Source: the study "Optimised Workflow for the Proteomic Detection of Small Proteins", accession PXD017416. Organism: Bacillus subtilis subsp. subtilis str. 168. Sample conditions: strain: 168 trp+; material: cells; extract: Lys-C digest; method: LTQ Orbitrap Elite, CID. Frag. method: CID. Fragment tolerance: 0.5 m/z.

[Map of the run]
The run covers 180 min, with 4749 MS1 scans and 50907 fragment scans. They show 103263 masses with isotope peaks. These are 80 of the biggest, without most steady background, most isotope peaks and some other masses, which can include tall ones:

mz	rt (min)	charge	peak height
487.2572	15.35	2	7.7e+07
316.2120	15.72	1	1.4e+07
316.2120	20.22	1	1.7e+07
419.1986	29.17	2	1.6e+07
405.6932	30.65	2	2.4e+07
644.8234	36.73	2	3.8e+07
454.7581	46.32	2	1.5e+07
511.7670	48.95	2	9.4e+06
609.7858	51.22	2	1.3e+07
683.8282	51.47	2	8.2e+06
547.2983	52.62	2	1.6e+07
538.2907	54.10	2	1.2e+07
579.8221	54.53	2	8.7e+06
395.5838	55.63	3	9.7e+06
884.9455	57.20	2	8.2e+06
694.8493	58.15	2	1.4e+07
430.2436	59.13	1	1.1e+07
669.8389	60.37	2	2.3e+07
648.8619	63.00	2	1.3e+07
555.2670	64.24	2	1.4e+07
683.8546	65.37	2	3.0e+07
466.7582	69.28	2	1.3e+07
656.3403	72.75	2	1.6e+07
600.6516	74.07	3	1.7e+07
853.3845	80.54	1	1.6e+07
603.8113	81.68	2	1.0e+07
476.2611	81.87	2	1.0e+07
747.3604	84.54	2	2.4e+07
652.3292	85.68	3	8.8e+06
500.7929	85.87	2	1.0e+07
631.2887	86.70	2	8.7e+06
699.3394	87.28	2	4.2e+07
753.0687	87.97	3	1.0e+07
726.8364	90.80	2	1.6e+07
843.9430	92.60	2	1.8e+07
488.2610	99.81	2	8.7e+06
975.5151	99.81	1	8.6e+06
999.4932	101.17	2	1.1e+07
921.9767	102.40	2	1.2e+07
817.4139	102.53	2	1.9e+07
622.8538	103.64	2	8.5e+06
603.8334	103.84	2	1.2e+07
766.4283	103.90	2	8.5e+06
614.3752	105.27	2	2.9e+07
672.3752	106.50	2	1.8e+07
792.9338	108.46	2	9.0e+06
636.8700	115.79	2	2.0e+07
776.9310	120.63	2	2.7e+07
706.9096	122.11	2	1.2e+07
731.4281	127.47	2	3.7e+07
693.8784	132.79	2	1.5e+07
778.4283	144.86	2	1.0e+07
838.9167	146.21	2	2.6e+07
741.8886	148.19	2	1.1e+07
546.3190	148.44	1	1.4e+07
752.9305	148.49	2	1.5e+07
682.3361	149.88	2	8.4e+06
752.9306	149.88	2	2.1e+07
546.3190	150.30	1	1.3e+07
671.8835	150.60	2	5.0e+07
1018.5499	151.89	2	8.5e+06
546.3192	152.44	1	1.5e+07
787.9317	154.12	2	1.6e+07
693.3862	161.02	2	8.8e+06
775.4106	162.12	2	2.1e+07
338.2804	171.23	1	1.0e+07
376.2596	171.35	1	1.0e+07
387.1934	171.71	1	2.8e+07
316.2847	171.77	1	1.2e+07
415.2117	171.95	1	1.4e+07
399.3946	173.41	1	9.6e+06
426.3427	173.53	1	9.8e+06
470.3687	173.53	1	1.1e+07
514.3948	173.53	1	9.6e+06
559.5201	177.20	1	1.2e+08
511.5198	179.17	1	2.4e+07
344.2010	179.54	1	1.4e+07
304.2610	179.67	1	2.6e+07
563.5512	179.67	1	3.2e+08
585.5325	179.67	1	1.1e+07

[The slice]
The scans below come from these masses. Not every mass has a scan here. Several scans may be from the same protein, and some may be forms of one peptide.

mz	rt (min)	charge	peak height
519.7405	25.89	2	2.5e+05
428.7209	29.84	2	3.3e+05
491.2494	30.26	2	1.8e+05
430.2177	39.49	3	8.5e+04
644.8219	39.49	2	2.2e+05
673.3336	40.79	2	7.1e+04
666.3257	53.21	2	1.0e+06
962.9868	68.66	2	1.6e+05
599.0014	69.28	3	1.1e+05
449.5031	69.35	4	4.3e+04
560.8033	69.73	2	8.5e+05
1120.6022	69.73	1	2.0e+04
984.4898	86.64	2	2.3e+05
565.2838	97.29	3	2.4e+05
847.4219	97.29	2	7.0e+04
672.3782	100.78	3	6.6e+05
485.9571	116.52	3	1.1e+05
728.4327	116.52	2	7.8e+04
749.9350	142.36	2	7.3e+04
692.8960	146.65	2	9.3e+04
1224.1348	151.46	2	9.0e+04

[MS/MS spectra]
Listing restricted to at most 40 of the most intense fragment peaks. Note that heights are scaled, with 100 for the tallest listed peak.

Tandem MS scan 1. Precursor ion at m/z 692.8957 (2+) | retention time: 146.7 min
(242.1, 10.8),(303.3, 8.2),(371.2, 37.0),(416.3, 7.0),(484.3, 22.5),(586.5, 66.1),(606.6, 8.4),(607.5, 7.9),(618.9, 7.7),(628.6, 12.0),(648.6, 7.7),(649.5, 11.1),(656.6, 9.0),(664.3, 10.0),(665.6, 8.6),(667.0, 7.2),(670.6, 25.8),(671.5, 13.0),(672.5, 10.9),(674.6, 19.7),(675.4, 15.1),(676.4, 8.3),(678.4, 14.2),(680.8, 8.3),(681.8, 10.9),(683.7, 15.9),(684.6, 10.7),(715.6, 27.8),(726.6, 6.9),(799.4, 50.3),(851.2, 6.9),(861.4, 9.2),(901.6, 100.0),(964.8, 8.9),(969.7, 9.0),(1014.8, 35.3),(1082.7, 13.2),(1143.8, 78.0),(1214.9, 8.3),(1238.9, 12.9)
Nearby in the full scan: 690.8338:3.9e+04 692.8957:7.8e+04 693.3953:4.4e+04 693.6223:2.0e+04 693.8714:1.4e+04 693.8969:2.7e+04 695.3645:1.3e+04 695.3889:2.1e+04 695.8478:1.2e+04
Possible peptides:
1) [+57.0215]-LAEIWEGILGVK - high
Protein: Surfactin synthase subunit 2 (srfAB, Q04747)
Peak identities: 303.3 -> y3 +GVK, 416.3 -> y4 +L, 586.5 -> y6 +GI, 715.6 -> y7 +E, 901.6 -> y8 +W, 1014.8 -> y9 +I, 1143.8 -> y10 +E, 1214.9 -> y11 +A, 242.1 -> b2 +[+57.0215]-LA, 371.2 -> b3 +E, 484.3 -> b4 +I, 670.6 -> b5 +W, 799.4 -> b6 +E, 969.7 -> b8 +GI, 1082.7 -> b9 +L, 1238.9 -> b11 +GV, 671.5 -> b5 isotope

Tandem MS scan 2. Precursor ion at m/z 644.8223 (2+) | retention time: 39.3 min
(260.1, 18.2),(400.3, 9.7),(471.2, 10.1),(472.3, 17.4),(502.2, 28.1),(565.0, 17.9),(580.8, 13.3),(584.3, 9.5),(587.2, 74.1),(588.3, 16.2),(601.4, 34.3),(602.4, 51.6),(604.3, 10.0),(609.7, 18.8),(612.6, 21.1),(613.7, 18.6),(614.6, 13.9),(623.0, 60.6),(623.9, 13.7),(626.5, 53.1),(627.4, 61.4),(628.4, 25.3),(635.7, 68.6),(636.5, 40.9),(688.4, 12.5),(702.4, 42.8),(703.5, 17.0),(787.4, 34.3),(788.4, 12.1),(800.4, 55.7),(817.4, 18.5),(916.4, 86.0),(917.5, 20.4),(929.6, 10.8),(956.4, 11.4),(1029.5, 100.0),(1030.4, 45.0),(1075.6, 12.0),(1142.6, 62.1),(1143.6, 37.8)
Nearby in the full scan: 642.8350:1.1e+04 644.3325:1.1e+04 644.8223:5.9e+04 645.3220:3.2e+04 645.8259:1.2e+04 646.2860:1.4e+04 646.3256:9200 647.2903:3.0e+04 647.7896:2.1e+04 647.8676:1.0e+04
Possible peptides:
1) GREEDAEEIIK - very high
Protein: Surfactin synthase subunit 2 (srfAB, Q04747)
Peak identities: 260.1 -> y2 +IK, 502.2 -> y4 +EI, 702.4 -> y6 +AE, 817.4 -> y7 +D, 1075.6 -> y9 +EE, 472.3 -> b4, 587.2 -> b5 +D, 787.4 -> b7 +AE, 916.4 -> b8 +E, 1029.5 -> b9 +I, 1142.6 -> b10 +I, 400.3 -> y7-H2O^2+, 635.7 -> precursor-H2O^2+, 588.3 -> b5 isotope, 703.5 -> y6 isotope, 788.4 -> b7 isotope, 917.5 -> b8 isotope, 1030.4 -> b9 isotope, 1143.6 -> b10 isotope

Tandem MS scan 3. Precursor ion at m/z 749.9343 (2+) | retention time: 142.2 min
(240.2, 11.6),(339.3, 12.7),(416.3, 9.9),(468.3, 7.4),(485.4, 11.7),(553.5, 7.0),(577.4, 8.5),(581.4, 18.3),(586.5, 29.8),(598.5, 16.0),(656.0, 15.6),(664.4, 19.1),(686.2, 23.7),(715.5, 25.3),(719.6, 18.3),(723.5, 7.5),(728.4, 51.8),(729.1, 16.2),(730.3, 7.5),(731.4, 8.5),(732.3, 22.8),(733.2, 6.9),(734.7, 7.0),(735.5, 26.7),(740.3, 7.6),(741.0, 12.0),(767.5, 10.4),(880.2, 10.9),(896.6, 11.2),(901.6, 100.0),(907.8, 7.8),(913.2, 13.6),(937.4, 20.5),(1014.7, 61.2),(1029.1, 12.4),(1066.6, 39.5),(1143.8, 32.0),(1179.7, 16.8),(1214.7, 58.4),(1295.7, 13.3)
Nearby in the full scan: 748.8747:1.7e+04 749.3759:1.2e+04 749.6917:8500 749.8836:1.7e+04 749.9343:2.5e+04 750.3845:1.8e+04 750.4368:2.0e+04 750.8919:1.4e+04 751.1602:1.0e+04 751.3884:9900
Against scan 1, the neutral mass is about 114.08 Da heavier. The peaks in common include that scan's y4, y6, y7, y8, y9, y10 and y11. Moved by the same mass: scan 1's b3 to 485.4 (b4 here), b4 to 598.5 (b5 here).
Possible peptides:
1) [+43.0058]-KLAEIWEGILGVK - moderate
2) K[+43.0058]LAEIWEGILGVK - very low
Protein: Surfactin synthase subunit 2 (srfAB, Q04747)
Peak identities, assuming the first: 416.3 -> y4, 586.5 -> y6 +GI, 715.5 -> y7 +E, 901.6 -> y8 +W, 1014.7 -> y9 +I, 1143.8 -> y10 +E, 1214.7 -> y11 +A, 664.4 -> y12^2+ +L, 485.4 -> b4, 598.5 -> b5 +I, 339.3 -> b3-NH3, 468.3 -> b4-NH3, 581.4 -> b5-NH3, 767.5 -> b6-NH3, 896.6 -> b7-NH3, 1066.6 -> b9-NH3, 1179.7 -> b10-NH3, 741.0 -> precursor-H2O^2+

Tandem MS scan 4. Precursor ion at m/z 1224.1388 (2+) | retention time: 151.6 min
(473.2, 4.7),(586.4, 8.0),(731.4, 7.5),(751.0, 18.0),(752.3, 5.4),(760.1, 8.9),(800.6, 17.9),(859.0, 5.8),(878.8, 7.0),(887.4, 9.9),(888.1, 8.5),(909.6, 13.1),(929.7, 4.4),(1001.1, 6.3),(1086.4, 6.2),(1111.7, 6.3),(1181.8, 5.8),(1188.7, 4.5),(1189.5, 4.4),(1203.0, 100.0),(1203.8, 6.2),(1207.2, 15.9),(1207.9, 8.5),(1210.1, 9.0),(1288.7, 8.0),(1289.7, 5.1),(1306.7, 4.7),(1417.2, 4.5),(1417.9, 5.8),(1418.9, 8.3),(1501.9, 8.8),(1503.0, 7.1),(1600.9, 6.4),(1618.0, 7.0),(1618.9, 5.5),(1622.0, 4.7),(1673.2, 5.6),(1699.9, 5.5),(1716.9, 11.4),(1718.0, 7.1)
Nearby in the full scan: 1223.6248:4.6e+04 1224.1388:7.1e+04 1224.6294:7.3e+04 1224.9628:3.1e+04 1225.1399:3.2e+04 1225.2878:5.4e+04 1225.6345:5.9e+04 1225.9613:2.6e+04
Possible peptides:
1) [+43.0058]-GETAAIMNDRSVETVVGMLAVLK - very low
Protein: Surfactin synthase subunit 2 (srfAB, Q04747), if the peptide is right
Peak identities: 731.4 -> y7, 929.7 -> y9 +VV, 1501.9 -> y14, 473.2 -> b5, 586.4 -> b6 +I, 1189.5 -> b11, 1288.7 -> b12 +V, 1417.9 -> b13 +E, 760.1 -> b14^2+ +T, 1618.0 -> b15 +V, 1716.9 -> b16 +V, 887.4 -> b17^2+ +G, 1600.9 -> b15-NH3, 1699.9 -> b16-NH3, 1289.7 -> b12 isotope, 1503.0 -> y14 isotope, 1618.9 -> b15 isotope, 1718.0 -> b16 isotope

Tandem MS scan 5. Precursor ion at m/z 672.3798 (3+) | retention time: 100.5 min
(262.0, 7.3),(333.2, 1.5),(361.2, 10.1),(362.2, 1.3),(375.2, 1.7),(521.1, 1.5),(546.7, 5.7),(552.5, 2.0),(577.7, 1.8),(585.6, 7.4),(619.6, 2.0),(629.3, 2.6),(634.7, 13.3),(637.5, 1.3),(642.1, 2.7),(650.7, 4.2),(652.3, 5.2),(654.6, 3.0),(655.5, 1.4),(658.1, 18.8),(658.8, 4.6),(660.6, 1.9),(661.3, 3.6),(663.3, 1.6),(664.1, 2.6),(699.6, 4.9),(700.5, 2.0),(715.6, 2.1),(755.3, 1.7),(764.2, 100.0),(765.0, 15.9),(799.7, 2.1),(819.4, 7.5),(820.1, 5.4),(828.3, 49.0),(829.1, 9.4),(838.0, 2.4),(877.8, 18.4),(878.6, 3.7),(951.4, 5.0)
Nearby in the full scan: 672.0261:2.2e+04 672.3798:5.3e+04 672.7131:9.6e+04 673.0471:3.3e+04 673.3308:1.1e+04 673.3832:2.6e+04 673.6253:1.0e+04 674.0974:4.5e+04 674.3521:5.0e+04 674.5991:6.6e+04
Possible peptides:
1) [+43.0058]-AFVQPFELNRAPLVRSK - high
Protein: Surfactin synthase subunit 2 (srfAB, Q04747)
Peak identities: 642.1 -> y11^2+, 715.6 -> y12^2+ +F, 828.3 -> y14^2+ +QP, 877.8 -> y15^2+ +V, 634.7 -> y16^3+ +F, 262.0 -> b2 +[+43.0058]-AF, 361.2 -> b3 +V, 658.8 -> b11^2+, 764.2 -> y13^2+ or b13^2+, 362.2 -> b3 isotope

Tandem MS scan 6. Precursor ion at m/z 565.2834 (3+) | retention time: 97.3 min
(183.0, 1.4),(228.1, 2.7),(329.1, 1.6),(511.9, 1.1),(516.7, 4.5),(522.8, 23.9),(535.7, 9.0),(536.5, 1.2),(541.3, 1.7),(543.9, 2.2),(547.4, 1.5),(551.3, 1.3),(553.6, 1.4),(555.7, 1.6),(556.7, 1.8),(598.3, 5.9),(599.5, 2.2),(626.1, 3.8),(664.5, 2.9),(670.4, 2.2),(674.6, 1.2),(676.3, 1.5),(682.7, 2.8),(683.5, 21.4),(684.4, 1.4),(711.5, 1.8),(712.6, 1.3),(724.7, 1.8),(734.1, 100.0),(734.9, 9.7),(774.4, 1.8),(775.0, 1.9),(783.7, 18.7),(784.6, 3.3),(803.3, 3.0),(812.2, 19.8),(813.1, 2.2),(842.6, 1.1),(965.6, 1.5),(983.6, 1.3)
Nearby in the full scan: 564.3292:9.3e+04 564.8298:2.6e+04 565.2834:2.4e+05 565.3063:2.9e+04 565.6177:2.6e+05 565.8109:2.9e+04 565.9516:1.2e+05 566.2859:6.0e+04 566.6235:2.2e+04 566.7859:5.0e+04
Possible peptides:
1) AGVTDNFFMIGGHSLK - very high
Protein: Surfactin synthase subunit 2 (srfAB, Q04747)
Peak identities: 598.3 -> y6, 626.1 -> y11^2+, 683.5 -> y12^2+ +D, 734.1 -> y13^2+ +T, 783.7 -> y14^2+ +V, 522.8 -> y14^3+, 812.2 -> y15^2+ +G, 228.1 -> b3 +AGV, 535.7 -> y15-H2O^3+, 599.5 -> y6 isotope

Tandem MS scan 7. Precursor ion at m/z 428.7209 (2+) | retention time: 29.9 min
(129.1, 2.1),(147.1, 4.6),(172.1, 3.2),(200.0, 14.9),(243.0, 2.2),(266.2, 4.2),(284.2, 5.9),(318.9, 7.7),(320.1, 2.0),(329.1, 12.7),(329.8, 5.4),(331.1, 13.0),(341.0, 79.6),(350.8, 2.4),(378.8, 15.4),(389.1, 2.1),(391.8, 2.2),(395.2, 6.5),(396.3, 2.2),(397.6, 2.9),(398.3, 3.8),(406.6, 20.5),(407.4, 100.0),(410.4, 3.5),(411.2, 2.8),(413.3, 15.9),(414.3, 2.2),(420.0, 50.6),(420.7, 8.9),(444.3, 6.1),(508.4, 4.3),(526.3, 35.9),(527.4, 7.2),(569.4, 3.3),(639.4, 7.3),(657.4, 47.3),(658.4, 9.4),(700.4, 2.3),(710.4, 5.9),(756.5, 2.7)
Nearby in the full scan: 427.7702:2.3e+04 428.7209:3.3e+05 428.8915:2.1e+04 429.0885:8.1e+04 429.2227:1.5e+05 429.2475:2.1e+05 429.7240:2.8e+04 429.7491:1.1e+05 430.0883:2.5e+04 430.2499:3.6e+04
Possible peptides:
1) [+43.0058]-GVMIEHK - high
Protein: Surfactin synthase subunit 2 (srfAB, Q04747)
Peak identities: 147.1 -> y1 +K, 284.2 -> y2 +H, 413.3 -> y3 +E, 526.3 -> y4 +I, 657.4 -> y5 +M, 329.1 -> y5^2+, 756.5 -> y6 +V, 378.8 -> y6^2+, 200.0 -> b2 +[+43.0058]-GV, 331.1 -> b3 +M, 444.3 -> b4 +I, 710.4 -> b6 +EH, 129.1 -> y1-H2O, 266.2 -> y2-H2O, 395.2 -> y3-H2O, 508.4 -> y4-H2O, 639.4 -> y5-H2O, 172.1 -> a2, 420.0 -> precursor-H2O^2+, 414.3 -> y3 isotope, 527.4 -> y4 isotope, 658.4 -> y5 isotope

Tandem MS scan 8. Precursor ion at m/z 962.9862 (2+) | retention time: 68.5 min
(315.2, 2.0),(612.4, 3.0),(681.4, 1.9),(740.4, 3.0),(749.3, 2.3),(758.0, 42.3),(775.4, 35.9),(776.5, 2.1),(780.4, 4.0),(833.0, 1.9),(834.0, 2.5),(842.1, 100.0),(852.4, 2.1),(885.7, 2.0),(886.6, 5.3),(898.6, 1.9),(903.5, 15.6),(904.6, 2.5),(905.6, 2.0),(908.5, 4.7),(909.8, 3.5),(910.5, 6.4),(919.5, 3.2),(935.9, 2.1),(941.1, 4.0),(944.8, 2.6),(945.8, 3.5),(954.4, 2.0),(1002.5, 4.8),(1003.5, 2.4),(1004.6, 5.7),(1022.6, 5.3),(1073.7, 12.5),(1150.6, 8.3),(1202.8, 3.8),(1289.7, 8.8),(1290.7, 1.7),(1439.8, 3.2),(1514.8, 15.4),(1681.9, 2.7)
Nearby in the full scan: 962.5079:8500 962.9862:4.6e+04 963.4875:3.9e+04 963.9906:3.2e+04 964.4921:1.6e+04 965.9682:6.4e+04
Possible peptides:
1) ELPAPQSEAVQPEYAAPK - very high
Protein: Surfactin synthase subunit 2 (srfAB, Q04747)
Peak identities: 775.4 -> y7, 903.5 -> y8 +Q, 1002.5 -> y9 +V, 1073.7 -> y10 +A, 1202.8 -> y11 +E, 1289.7 -> y12 +S, 1514.8 -> y14 +PQ, 758.0 -> y14^2+, 842.1 -> y16^2+ +PA, 852.4 -> b8, 1022.6 -> b10 +AV, 1150.6 -> b11 +Q, 1681.9 -> b16, 1004.6 -> b10-H2O, 776.5 -> y7 isotope, 904.6 -> y8 isotope, 1003.5 -> y9 isotope, 1290.7 -> y12 isotope

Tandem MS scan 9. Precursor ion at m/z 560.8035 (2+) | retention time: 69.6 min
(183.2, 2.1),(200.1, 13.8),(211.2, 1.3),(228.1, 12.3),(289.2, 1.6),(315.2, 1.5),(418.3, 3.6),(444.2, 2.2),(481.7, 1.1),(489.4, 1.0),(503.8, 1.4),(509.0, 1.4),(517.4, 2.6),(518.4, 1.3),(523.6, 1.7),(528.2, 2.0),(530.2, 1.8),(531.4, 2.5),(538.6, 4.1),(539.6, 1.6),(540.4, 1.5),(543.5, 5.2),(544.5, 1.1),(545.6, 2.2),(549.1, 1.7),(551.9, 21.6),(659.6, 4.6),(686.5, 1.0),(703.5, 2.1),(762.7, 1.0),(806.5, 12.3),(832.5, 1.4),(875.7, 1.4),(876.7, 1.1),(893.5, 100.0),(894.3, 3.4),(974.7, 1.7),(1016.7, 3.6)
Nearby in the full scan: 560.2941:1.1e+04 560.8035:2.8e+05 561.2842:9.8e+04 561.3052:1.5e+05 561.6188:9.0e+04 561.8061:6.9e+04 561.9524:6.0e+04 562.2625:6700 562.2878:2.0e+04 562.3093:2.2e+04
Possible peptides:
1) NISFQLEAAK - very high
Protein: Surfactin synthase subunit 2 (srfAB, Q04747)
Peak identities: 289.2 -> y3 +AAK, 418.3 -> y4 +E, 531.4 -> y5 +L, 659.6 -> y6 +Q, 806.5 -> y7 +F, 893.5 -> y8 +S, 228.1 -> b2 +NI, 703.5 -> b6, 832.5 -> b7 +E, 444.2 -> b4-H2O, 200.1 -> a2 or y2-H2O, 551.9 -> precursor-H2O^2+

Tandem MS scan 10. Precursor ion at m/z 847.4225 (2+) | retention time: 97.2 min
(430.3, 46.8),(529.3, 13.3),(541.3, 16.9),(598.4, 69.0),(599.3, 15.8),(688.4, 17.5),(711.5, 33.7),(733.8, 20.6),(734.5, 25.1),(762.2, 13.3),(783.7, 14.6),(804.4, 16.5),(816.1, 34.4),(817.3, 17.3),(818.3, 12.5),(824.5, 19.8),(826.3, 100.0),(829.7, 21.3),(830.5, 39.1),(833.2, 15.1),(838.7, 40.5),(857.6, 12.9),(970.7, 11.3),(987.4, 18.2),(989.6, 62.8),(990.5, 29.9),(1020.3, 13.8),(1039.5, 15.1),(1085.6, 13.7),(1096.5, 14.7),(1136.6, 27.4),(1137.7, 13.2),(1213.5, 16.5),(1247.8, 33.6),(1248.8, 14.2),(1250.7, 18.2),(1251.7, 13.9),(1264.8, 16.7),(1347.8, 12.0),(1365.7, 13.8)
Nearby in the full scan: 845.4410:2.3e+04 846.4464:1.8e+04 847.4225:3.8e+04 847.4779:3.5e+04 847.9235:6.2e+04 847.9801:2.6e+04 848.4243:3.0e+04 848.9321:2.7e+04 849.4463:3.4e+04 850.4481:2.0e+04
Possible peptides:
1) AGVTDNFFMIGGHSLK - very high
Protein: Surfactin synthase subunit 2 (srfAB, Q04747)
Peak identities: 598.4 -> y6, 711.5 -> y7 +I, 989.6 -> y9 +FM, 1136.6 -> y10 +F, 1250.7 -> y11 +N, 1365.7 -> y12 +D, 783.7 -> y14^2+ +VT, 1096.5 -> b10, 824.5 -> y8-H2O, 688.4 -> b7-NH3, 541.3 -> b6-NH3 or y5, 838.7 -> precursor-H2O^2+, 599.3 -> y6 isotope, 990.5 -> y9 isotope, 1137.7 -> y10 isotope, 1251.7 -> y11 isotope

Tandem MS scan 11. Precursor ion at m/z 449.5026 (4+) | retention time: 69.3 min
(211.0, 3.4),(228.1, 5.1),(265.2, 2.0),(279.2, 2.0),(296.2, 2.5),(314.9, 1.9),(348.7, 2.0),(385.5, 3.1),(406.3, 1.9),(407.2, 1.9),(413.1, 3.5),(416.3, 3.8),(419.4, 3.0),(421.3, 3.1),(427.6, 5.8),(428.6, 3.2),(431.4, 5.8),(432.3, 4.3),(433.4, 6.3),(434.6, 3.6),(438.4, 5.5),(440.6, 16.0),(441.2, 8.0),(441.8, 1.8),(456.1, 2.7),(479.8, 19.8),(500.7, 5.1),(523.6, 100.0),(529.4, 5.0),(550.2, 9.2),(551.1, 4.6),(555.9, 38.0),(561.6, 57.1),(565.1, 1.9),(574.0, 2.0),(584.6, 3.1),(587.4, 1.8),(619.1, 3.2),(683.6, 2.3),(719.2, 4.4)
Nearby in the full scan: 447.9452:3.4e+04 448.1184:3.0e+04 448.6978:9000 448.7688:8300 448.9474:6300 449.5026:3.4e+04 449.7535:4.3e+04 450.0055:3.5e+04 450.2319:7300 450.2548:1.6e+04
Possible peptides:
1) LNMAEHVTEAAVIIRK - very high
Protein: Surfactin synthase subunit 2 (srfAB, Q04747)
Peak identities: 416.3 -> y3 +IRK, 529.4 -> y4 +I, 550.2 -> y10^2+, 619.1 -> y11^2+ +H, 683.6 -> y12^2+ +E, 719.2 -> y13^2+ +A, 479.8 -> y13^3+, 523.6 -> y14^3+ +M, 561.6 -> y15^3+ +N, 228.1 -> b2 +LN

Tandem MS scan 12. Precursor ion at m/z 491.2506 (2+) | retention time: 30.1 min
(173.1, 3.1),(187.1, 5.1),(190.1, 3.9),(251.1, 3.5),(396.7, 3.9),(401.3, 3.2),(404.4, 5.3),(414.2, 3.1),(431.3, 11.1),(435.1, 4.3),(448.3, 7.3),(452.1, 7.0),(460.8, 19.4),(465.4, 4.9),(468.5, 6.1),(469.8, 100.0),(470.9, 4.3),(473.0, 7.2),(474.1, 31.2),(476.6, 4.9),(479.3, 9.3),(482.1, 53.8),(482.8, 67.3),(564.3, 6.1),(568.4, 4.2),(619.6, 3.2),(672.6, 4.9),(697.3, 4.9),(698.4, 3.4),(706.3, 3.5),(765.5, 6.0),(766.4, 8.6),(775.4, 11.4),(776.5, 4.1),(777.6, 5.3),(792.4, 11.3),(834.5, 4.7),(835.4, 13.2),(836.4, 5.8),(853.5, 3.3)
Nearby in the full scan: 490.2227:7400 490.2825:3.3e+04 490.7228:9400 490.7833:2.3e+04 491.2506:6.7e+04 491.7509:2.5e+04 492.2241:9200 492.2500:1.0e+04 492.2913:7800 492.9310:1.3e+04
Possible peptides:
1) [+43.0058]-IQEHFHK - low
Protein: Surfactin synthase subunit 2 (srfAB, Q04747), if the peptide is right
Peak identities: 431.3 -> y3 +FHK, 568.4 -> y4 +H, 697.3 -> y5 +E, 835.4 -> b6, 482.1 -> precursor-H2O^2+, 836.4 -> b6 isotope

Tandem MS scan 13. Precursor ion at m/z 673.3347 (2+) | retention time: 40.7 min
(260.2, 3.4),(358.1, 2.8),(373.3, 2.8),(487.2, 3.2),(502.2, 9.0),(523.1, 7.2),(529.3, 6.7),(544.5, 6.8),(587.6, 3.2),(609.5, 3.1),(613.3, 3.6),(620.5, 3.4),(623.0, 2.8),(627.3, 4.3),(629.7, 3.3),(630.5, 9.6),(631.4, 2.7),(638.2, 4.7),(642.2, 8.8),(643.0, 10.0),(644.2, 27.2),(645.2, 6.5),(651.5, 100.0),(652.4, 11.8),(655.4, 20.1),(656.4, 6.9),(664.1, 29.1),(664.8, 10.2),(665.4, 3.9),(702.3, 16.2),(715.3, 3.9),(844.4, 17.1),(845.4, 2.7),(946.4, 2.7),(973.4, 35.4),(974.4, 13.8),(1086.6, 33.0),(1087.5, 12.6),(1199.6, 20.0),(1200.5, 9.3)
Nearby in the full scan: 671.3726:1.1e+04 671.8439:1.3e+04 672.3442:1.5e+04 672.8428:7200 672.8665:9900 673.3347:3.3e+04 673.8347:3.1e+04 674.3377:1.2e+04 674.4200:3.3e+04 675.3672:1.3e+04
Compared with scan 2, this peptide measures about 57.02 Da heavier. Recurring here: scan 2's y2, y4 and y6. Shifted by that mass: scan 2's b4 to 529.3, b5 to 644.2, b7 to 844.4, b8 to 973.4, b9 to 1086.6.
Possible peptides:
1) [+57.0215]-GREEDAEEIIK - moderate
Protein: Surfactin synthase subunit 2 (srfAB, Q04747), if the peptide is right
Peak identities: 260.2 -> y2 +IK, 373.3 -> y3 +I, 502.2 -> y4 +E, 702.3 -> y6 +AE, 946.4 -> y8 +ED, 529.3 -> b4, 644.2 -> b5 +D, 715.3 -> b6 +A, 844.4 -> b7 +E, 973.4 -> b8 +E, 1086.6 -> b9 +I, 1199.6 -> b10 +I, 613.3 -> y5-H2O, 627.3 -> b5-NH3, 664.1 -> precursor-H2O^2+, 645.2 -> b5 isotope, 845.4 -> b7 isotope, 974.4 -> b8 isotope, 1087.5 -> b9 isotope, 1200.5 -> b10 isotope

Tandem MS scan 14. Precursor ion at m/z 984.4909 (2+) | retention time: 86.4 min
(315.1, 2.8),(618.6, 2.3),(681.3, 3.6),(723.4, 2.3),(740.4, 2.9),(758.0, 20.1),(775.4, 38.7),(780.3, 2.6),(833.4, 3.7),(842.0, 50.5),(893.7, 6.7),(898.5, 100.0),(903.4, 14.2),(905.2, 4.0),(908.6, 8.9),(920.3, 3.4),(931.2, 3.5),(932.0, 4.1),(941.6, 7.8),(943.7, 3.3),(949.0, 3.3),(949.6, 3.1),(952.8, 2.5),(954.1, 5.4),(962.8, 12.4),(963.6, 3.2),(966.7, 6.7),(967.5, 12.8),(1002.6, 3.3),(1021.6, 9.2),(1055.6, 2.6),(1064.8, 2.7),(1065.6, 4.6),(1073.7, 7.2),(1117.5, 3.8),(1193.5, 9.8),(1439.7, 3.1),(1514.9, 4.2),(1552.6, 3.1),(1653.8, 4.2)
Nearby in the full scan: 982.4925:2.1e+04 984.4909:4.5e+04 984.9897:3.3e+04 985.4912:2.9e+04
Possible peptides:
1) [+43.0058]-ELPAPQSEAVQPEYAAPK - low
Protein: Surfactin synthase subunit 2 (srfAB, Q04747), if the peptide is right
Peak identities: 315.1 -> y3 +APK, 775.4 -> y7, 903.4 -> y8 +Q, 1002.6 -> y9 +V, 1073.7 -> y10 +A, 1514.9 -> y14, 758.0 -> y14^2+, 842.0 -> y16^2+ +PA, 898.5 -> y17^2+ +L, 966.7 -> b9, 1065.6 -> b10 +V, 1193.5 -> b11 +Q, 1653.8 -> b15, 1055.6 -> y10-H2O, 949.6 -> b9-NH3

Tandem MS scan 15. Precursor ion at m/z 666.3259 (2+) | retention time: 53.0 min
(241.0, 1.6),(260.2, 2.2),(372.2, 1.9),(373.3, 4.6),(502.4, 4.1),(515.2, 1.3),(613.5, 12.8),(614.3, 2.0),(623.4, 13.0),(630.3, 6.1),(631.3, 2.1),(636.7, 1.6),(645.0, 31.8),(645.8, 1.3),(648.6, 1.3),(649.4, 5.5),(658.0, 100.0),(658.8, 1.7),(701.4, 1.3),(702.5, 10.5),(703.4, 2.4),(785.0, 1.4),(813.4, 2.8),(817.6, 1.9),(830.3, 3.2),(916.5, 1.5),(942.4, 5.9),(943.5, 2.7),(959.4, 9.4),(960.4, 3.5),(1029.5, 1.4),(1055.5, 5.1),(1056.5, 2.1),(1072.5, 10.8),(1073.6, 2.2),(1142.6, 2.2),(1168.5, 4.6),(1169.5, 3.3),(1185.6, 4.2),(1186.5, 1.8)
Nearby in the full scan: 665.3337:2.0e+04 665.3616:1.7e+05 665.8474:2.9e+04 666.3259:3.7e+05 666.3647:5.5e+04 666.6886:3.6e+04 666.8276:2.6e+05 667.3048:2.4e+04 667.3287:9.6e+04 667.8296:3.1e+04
Relative to scan 2, this peptide measures about 43.01 Da heavier. Recurring here: that scan's y2, y4 and y6. Moved by the same mass: scan 2's b5 to 630.3, b7 to 830.3, b8 to 959.4, b9 to 1072.5, b10 to 1185.6.
Possible peptides:
1) [+43.0058]-GREEDAEEIIK - high
Protein: Surfactin synthase subunit 2 (srfAB, Q04747)
Peak identities: 260.2 -> y2 +IK, 373.3 -> y3 +I, 502.4 -> y4 +E, 702.5 -> y6 +AE, 630.3 -> b5, 701.4 -> b6 +A, 830.3 -> b7 +E, 959.4 -> b8 +E, 1072.5 -> b9 +I, 1185.6 -> b10 +I, 613.5 -> y5-H2O, 813.4 -> b7-NH3, 942.4 -> b8-NH3, 1055.5 -> b9-NH3, 1168.5 -> b10-NH3, 703.4 -> y6 isotope, 943.5 -> b8-NH3 isotope, 960.4 -> b8 isotope, 1056.5 -> b9-NH3 isotope, 1073.6 -> b9 isotope, 1169.5 -> b10-NH3 isotope, 1186.5 -> b10 isotope

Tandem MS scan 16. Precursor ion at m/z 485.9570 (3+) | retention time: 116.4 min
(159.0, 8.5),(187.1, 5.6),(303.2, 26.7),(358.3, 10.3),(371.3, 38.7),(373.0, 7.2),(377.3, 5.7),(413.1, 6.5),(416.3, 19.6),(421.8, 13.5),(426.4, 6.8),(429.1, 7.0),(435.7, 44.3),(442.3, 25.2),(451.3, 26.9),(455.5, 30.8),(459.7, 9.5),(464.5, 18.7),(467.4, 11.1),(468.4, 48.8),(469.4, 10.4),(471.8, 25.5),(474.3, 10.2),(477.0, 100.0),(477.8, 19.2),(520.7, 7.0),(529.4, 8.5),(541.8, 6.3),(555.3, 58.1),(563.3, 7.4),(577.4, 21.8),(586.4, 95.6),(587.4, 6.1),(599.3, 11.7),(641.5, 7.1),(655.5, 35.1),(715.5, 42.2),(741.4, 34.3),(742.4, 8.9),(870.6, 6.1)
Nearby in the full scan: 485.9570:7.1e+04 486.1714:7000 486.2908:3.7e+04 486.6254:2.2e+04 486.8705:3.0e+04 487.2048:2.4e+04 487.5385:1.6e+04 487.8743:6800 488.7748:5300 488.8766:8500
Against scan 1, this peptide measures about 71.07 Da heavier. Shared peaks include scan 1's y3, y4, y6 and y7. Shifted by that mass: scan 1's b3 to 442.3 (b4 here), b4 to 555.3 (b5 here), b5 to 741.4 (b6 here), b6 to 870.6 (b7 here).
Possible peptides:
1) KLAEIWEGILGVK - very high
Protein: Surfactin synthase subunit 2 (srfAB, Q04747)
Peak identities: 303.2 -> y3 +GVK, 416.3 -> y4 +L, 529.4 -> y5 +I, 586.4 -> y6 +G, 715.5 -> y7 +E, 358.3 -> y7^2+, 451.3 -> y8^2+ +W, 442.3 -> b4, 555.3 -> b5 +I, 741.4 -> b6 +W, 371.3 -> b6^2+, 870.6 -> b7 +E, 435.7 -> b7^2+, 464.5 -> b8^2+ +G, 520.7 -> b9^2+ +I, 577.4 -> b10^2+ +L, 655.5 -> b12^2+ +GV, 563.3 -> y10-H2O^2+, 455.5 -> b8-H2O^2+, 599.3 -> y11-NH3^2+ or y11-H2O^2+, 159.0 -> imm W, 587.4 -> y6 isotope, 742.4 -> b6 isotope

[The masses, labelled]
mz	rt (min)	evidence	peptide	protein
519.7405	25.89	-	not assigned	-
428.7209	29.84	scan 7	[+43.0058]-GVMIEHK	srfAB
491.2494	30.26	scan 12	[+43.0058]-IQEHFHK (uncertain)	srfAB, if the peptide is right
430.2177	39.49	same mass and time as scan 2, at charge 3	GREEDAEEIIK	srfAB
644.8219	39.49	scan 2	GREEDAEEIIK	srfAB
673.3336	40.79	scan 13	[+57.0215]-GREEDAEEIIK (uncertain)	srfAB, if the peptide is right
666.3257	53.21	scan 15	[+43.0058]-GREEDAEEIIK	srfAB
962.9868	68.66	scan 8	ELPAPQSEAVQPEYAAPK	srfAB
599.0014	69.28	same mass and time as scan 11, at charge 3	LNMAEHVTEAAVIIRK	srfAB
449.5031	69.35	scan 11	LNMAEHVTEAAVIIRK	srfAB
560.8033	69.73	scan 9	NISFQLEAAK	srfAB
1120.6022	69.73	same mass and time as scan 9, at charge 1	NISFQLEAAK	srfAB
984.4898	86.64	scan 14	[+43.0058]-ELPAPQSEAVQPEYAAPK (only a guess)	srfAB, if the peptide is right
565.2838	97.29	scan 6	AGVTDNFFMIGGHSLK	srfAB
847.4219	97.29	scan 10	AGVTDNFFMIGGHSLK	srfAB
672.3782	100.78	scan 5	[+43.0058]-AFVQPFELNRAPLVRSK	srfAB
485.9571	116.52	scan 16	KLAEIWEGILGVK	srfAB
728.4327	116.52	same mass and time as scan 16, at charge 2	KLAEIWEGILGVK	srfAB
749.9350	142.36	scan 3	[+43.0058]-KLAEIWEGILGVK (site uncertain)	srfAB
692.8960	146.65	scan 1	[+57.0215]-LAEIWEGILGVK	srfAB
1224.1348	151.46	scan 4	[+43.0058]-GETAAIMNDRSVETVVGMLAVLK (only a guess)	srfAB, if the peptide is right

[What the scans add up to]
- Scans 1, 2, 3, 5, 6, 7, 8, 9, 10, 11, 15 and 16: 9 peptides of Surfactin synthase subunit 2 (srfAB, Q04747). These scans cover residues 623-629, 877-892, 950-967, 973-1001 and 1129-1166 of its 3583 residues. Scans 4, 12, 13 and 14 may belong here too.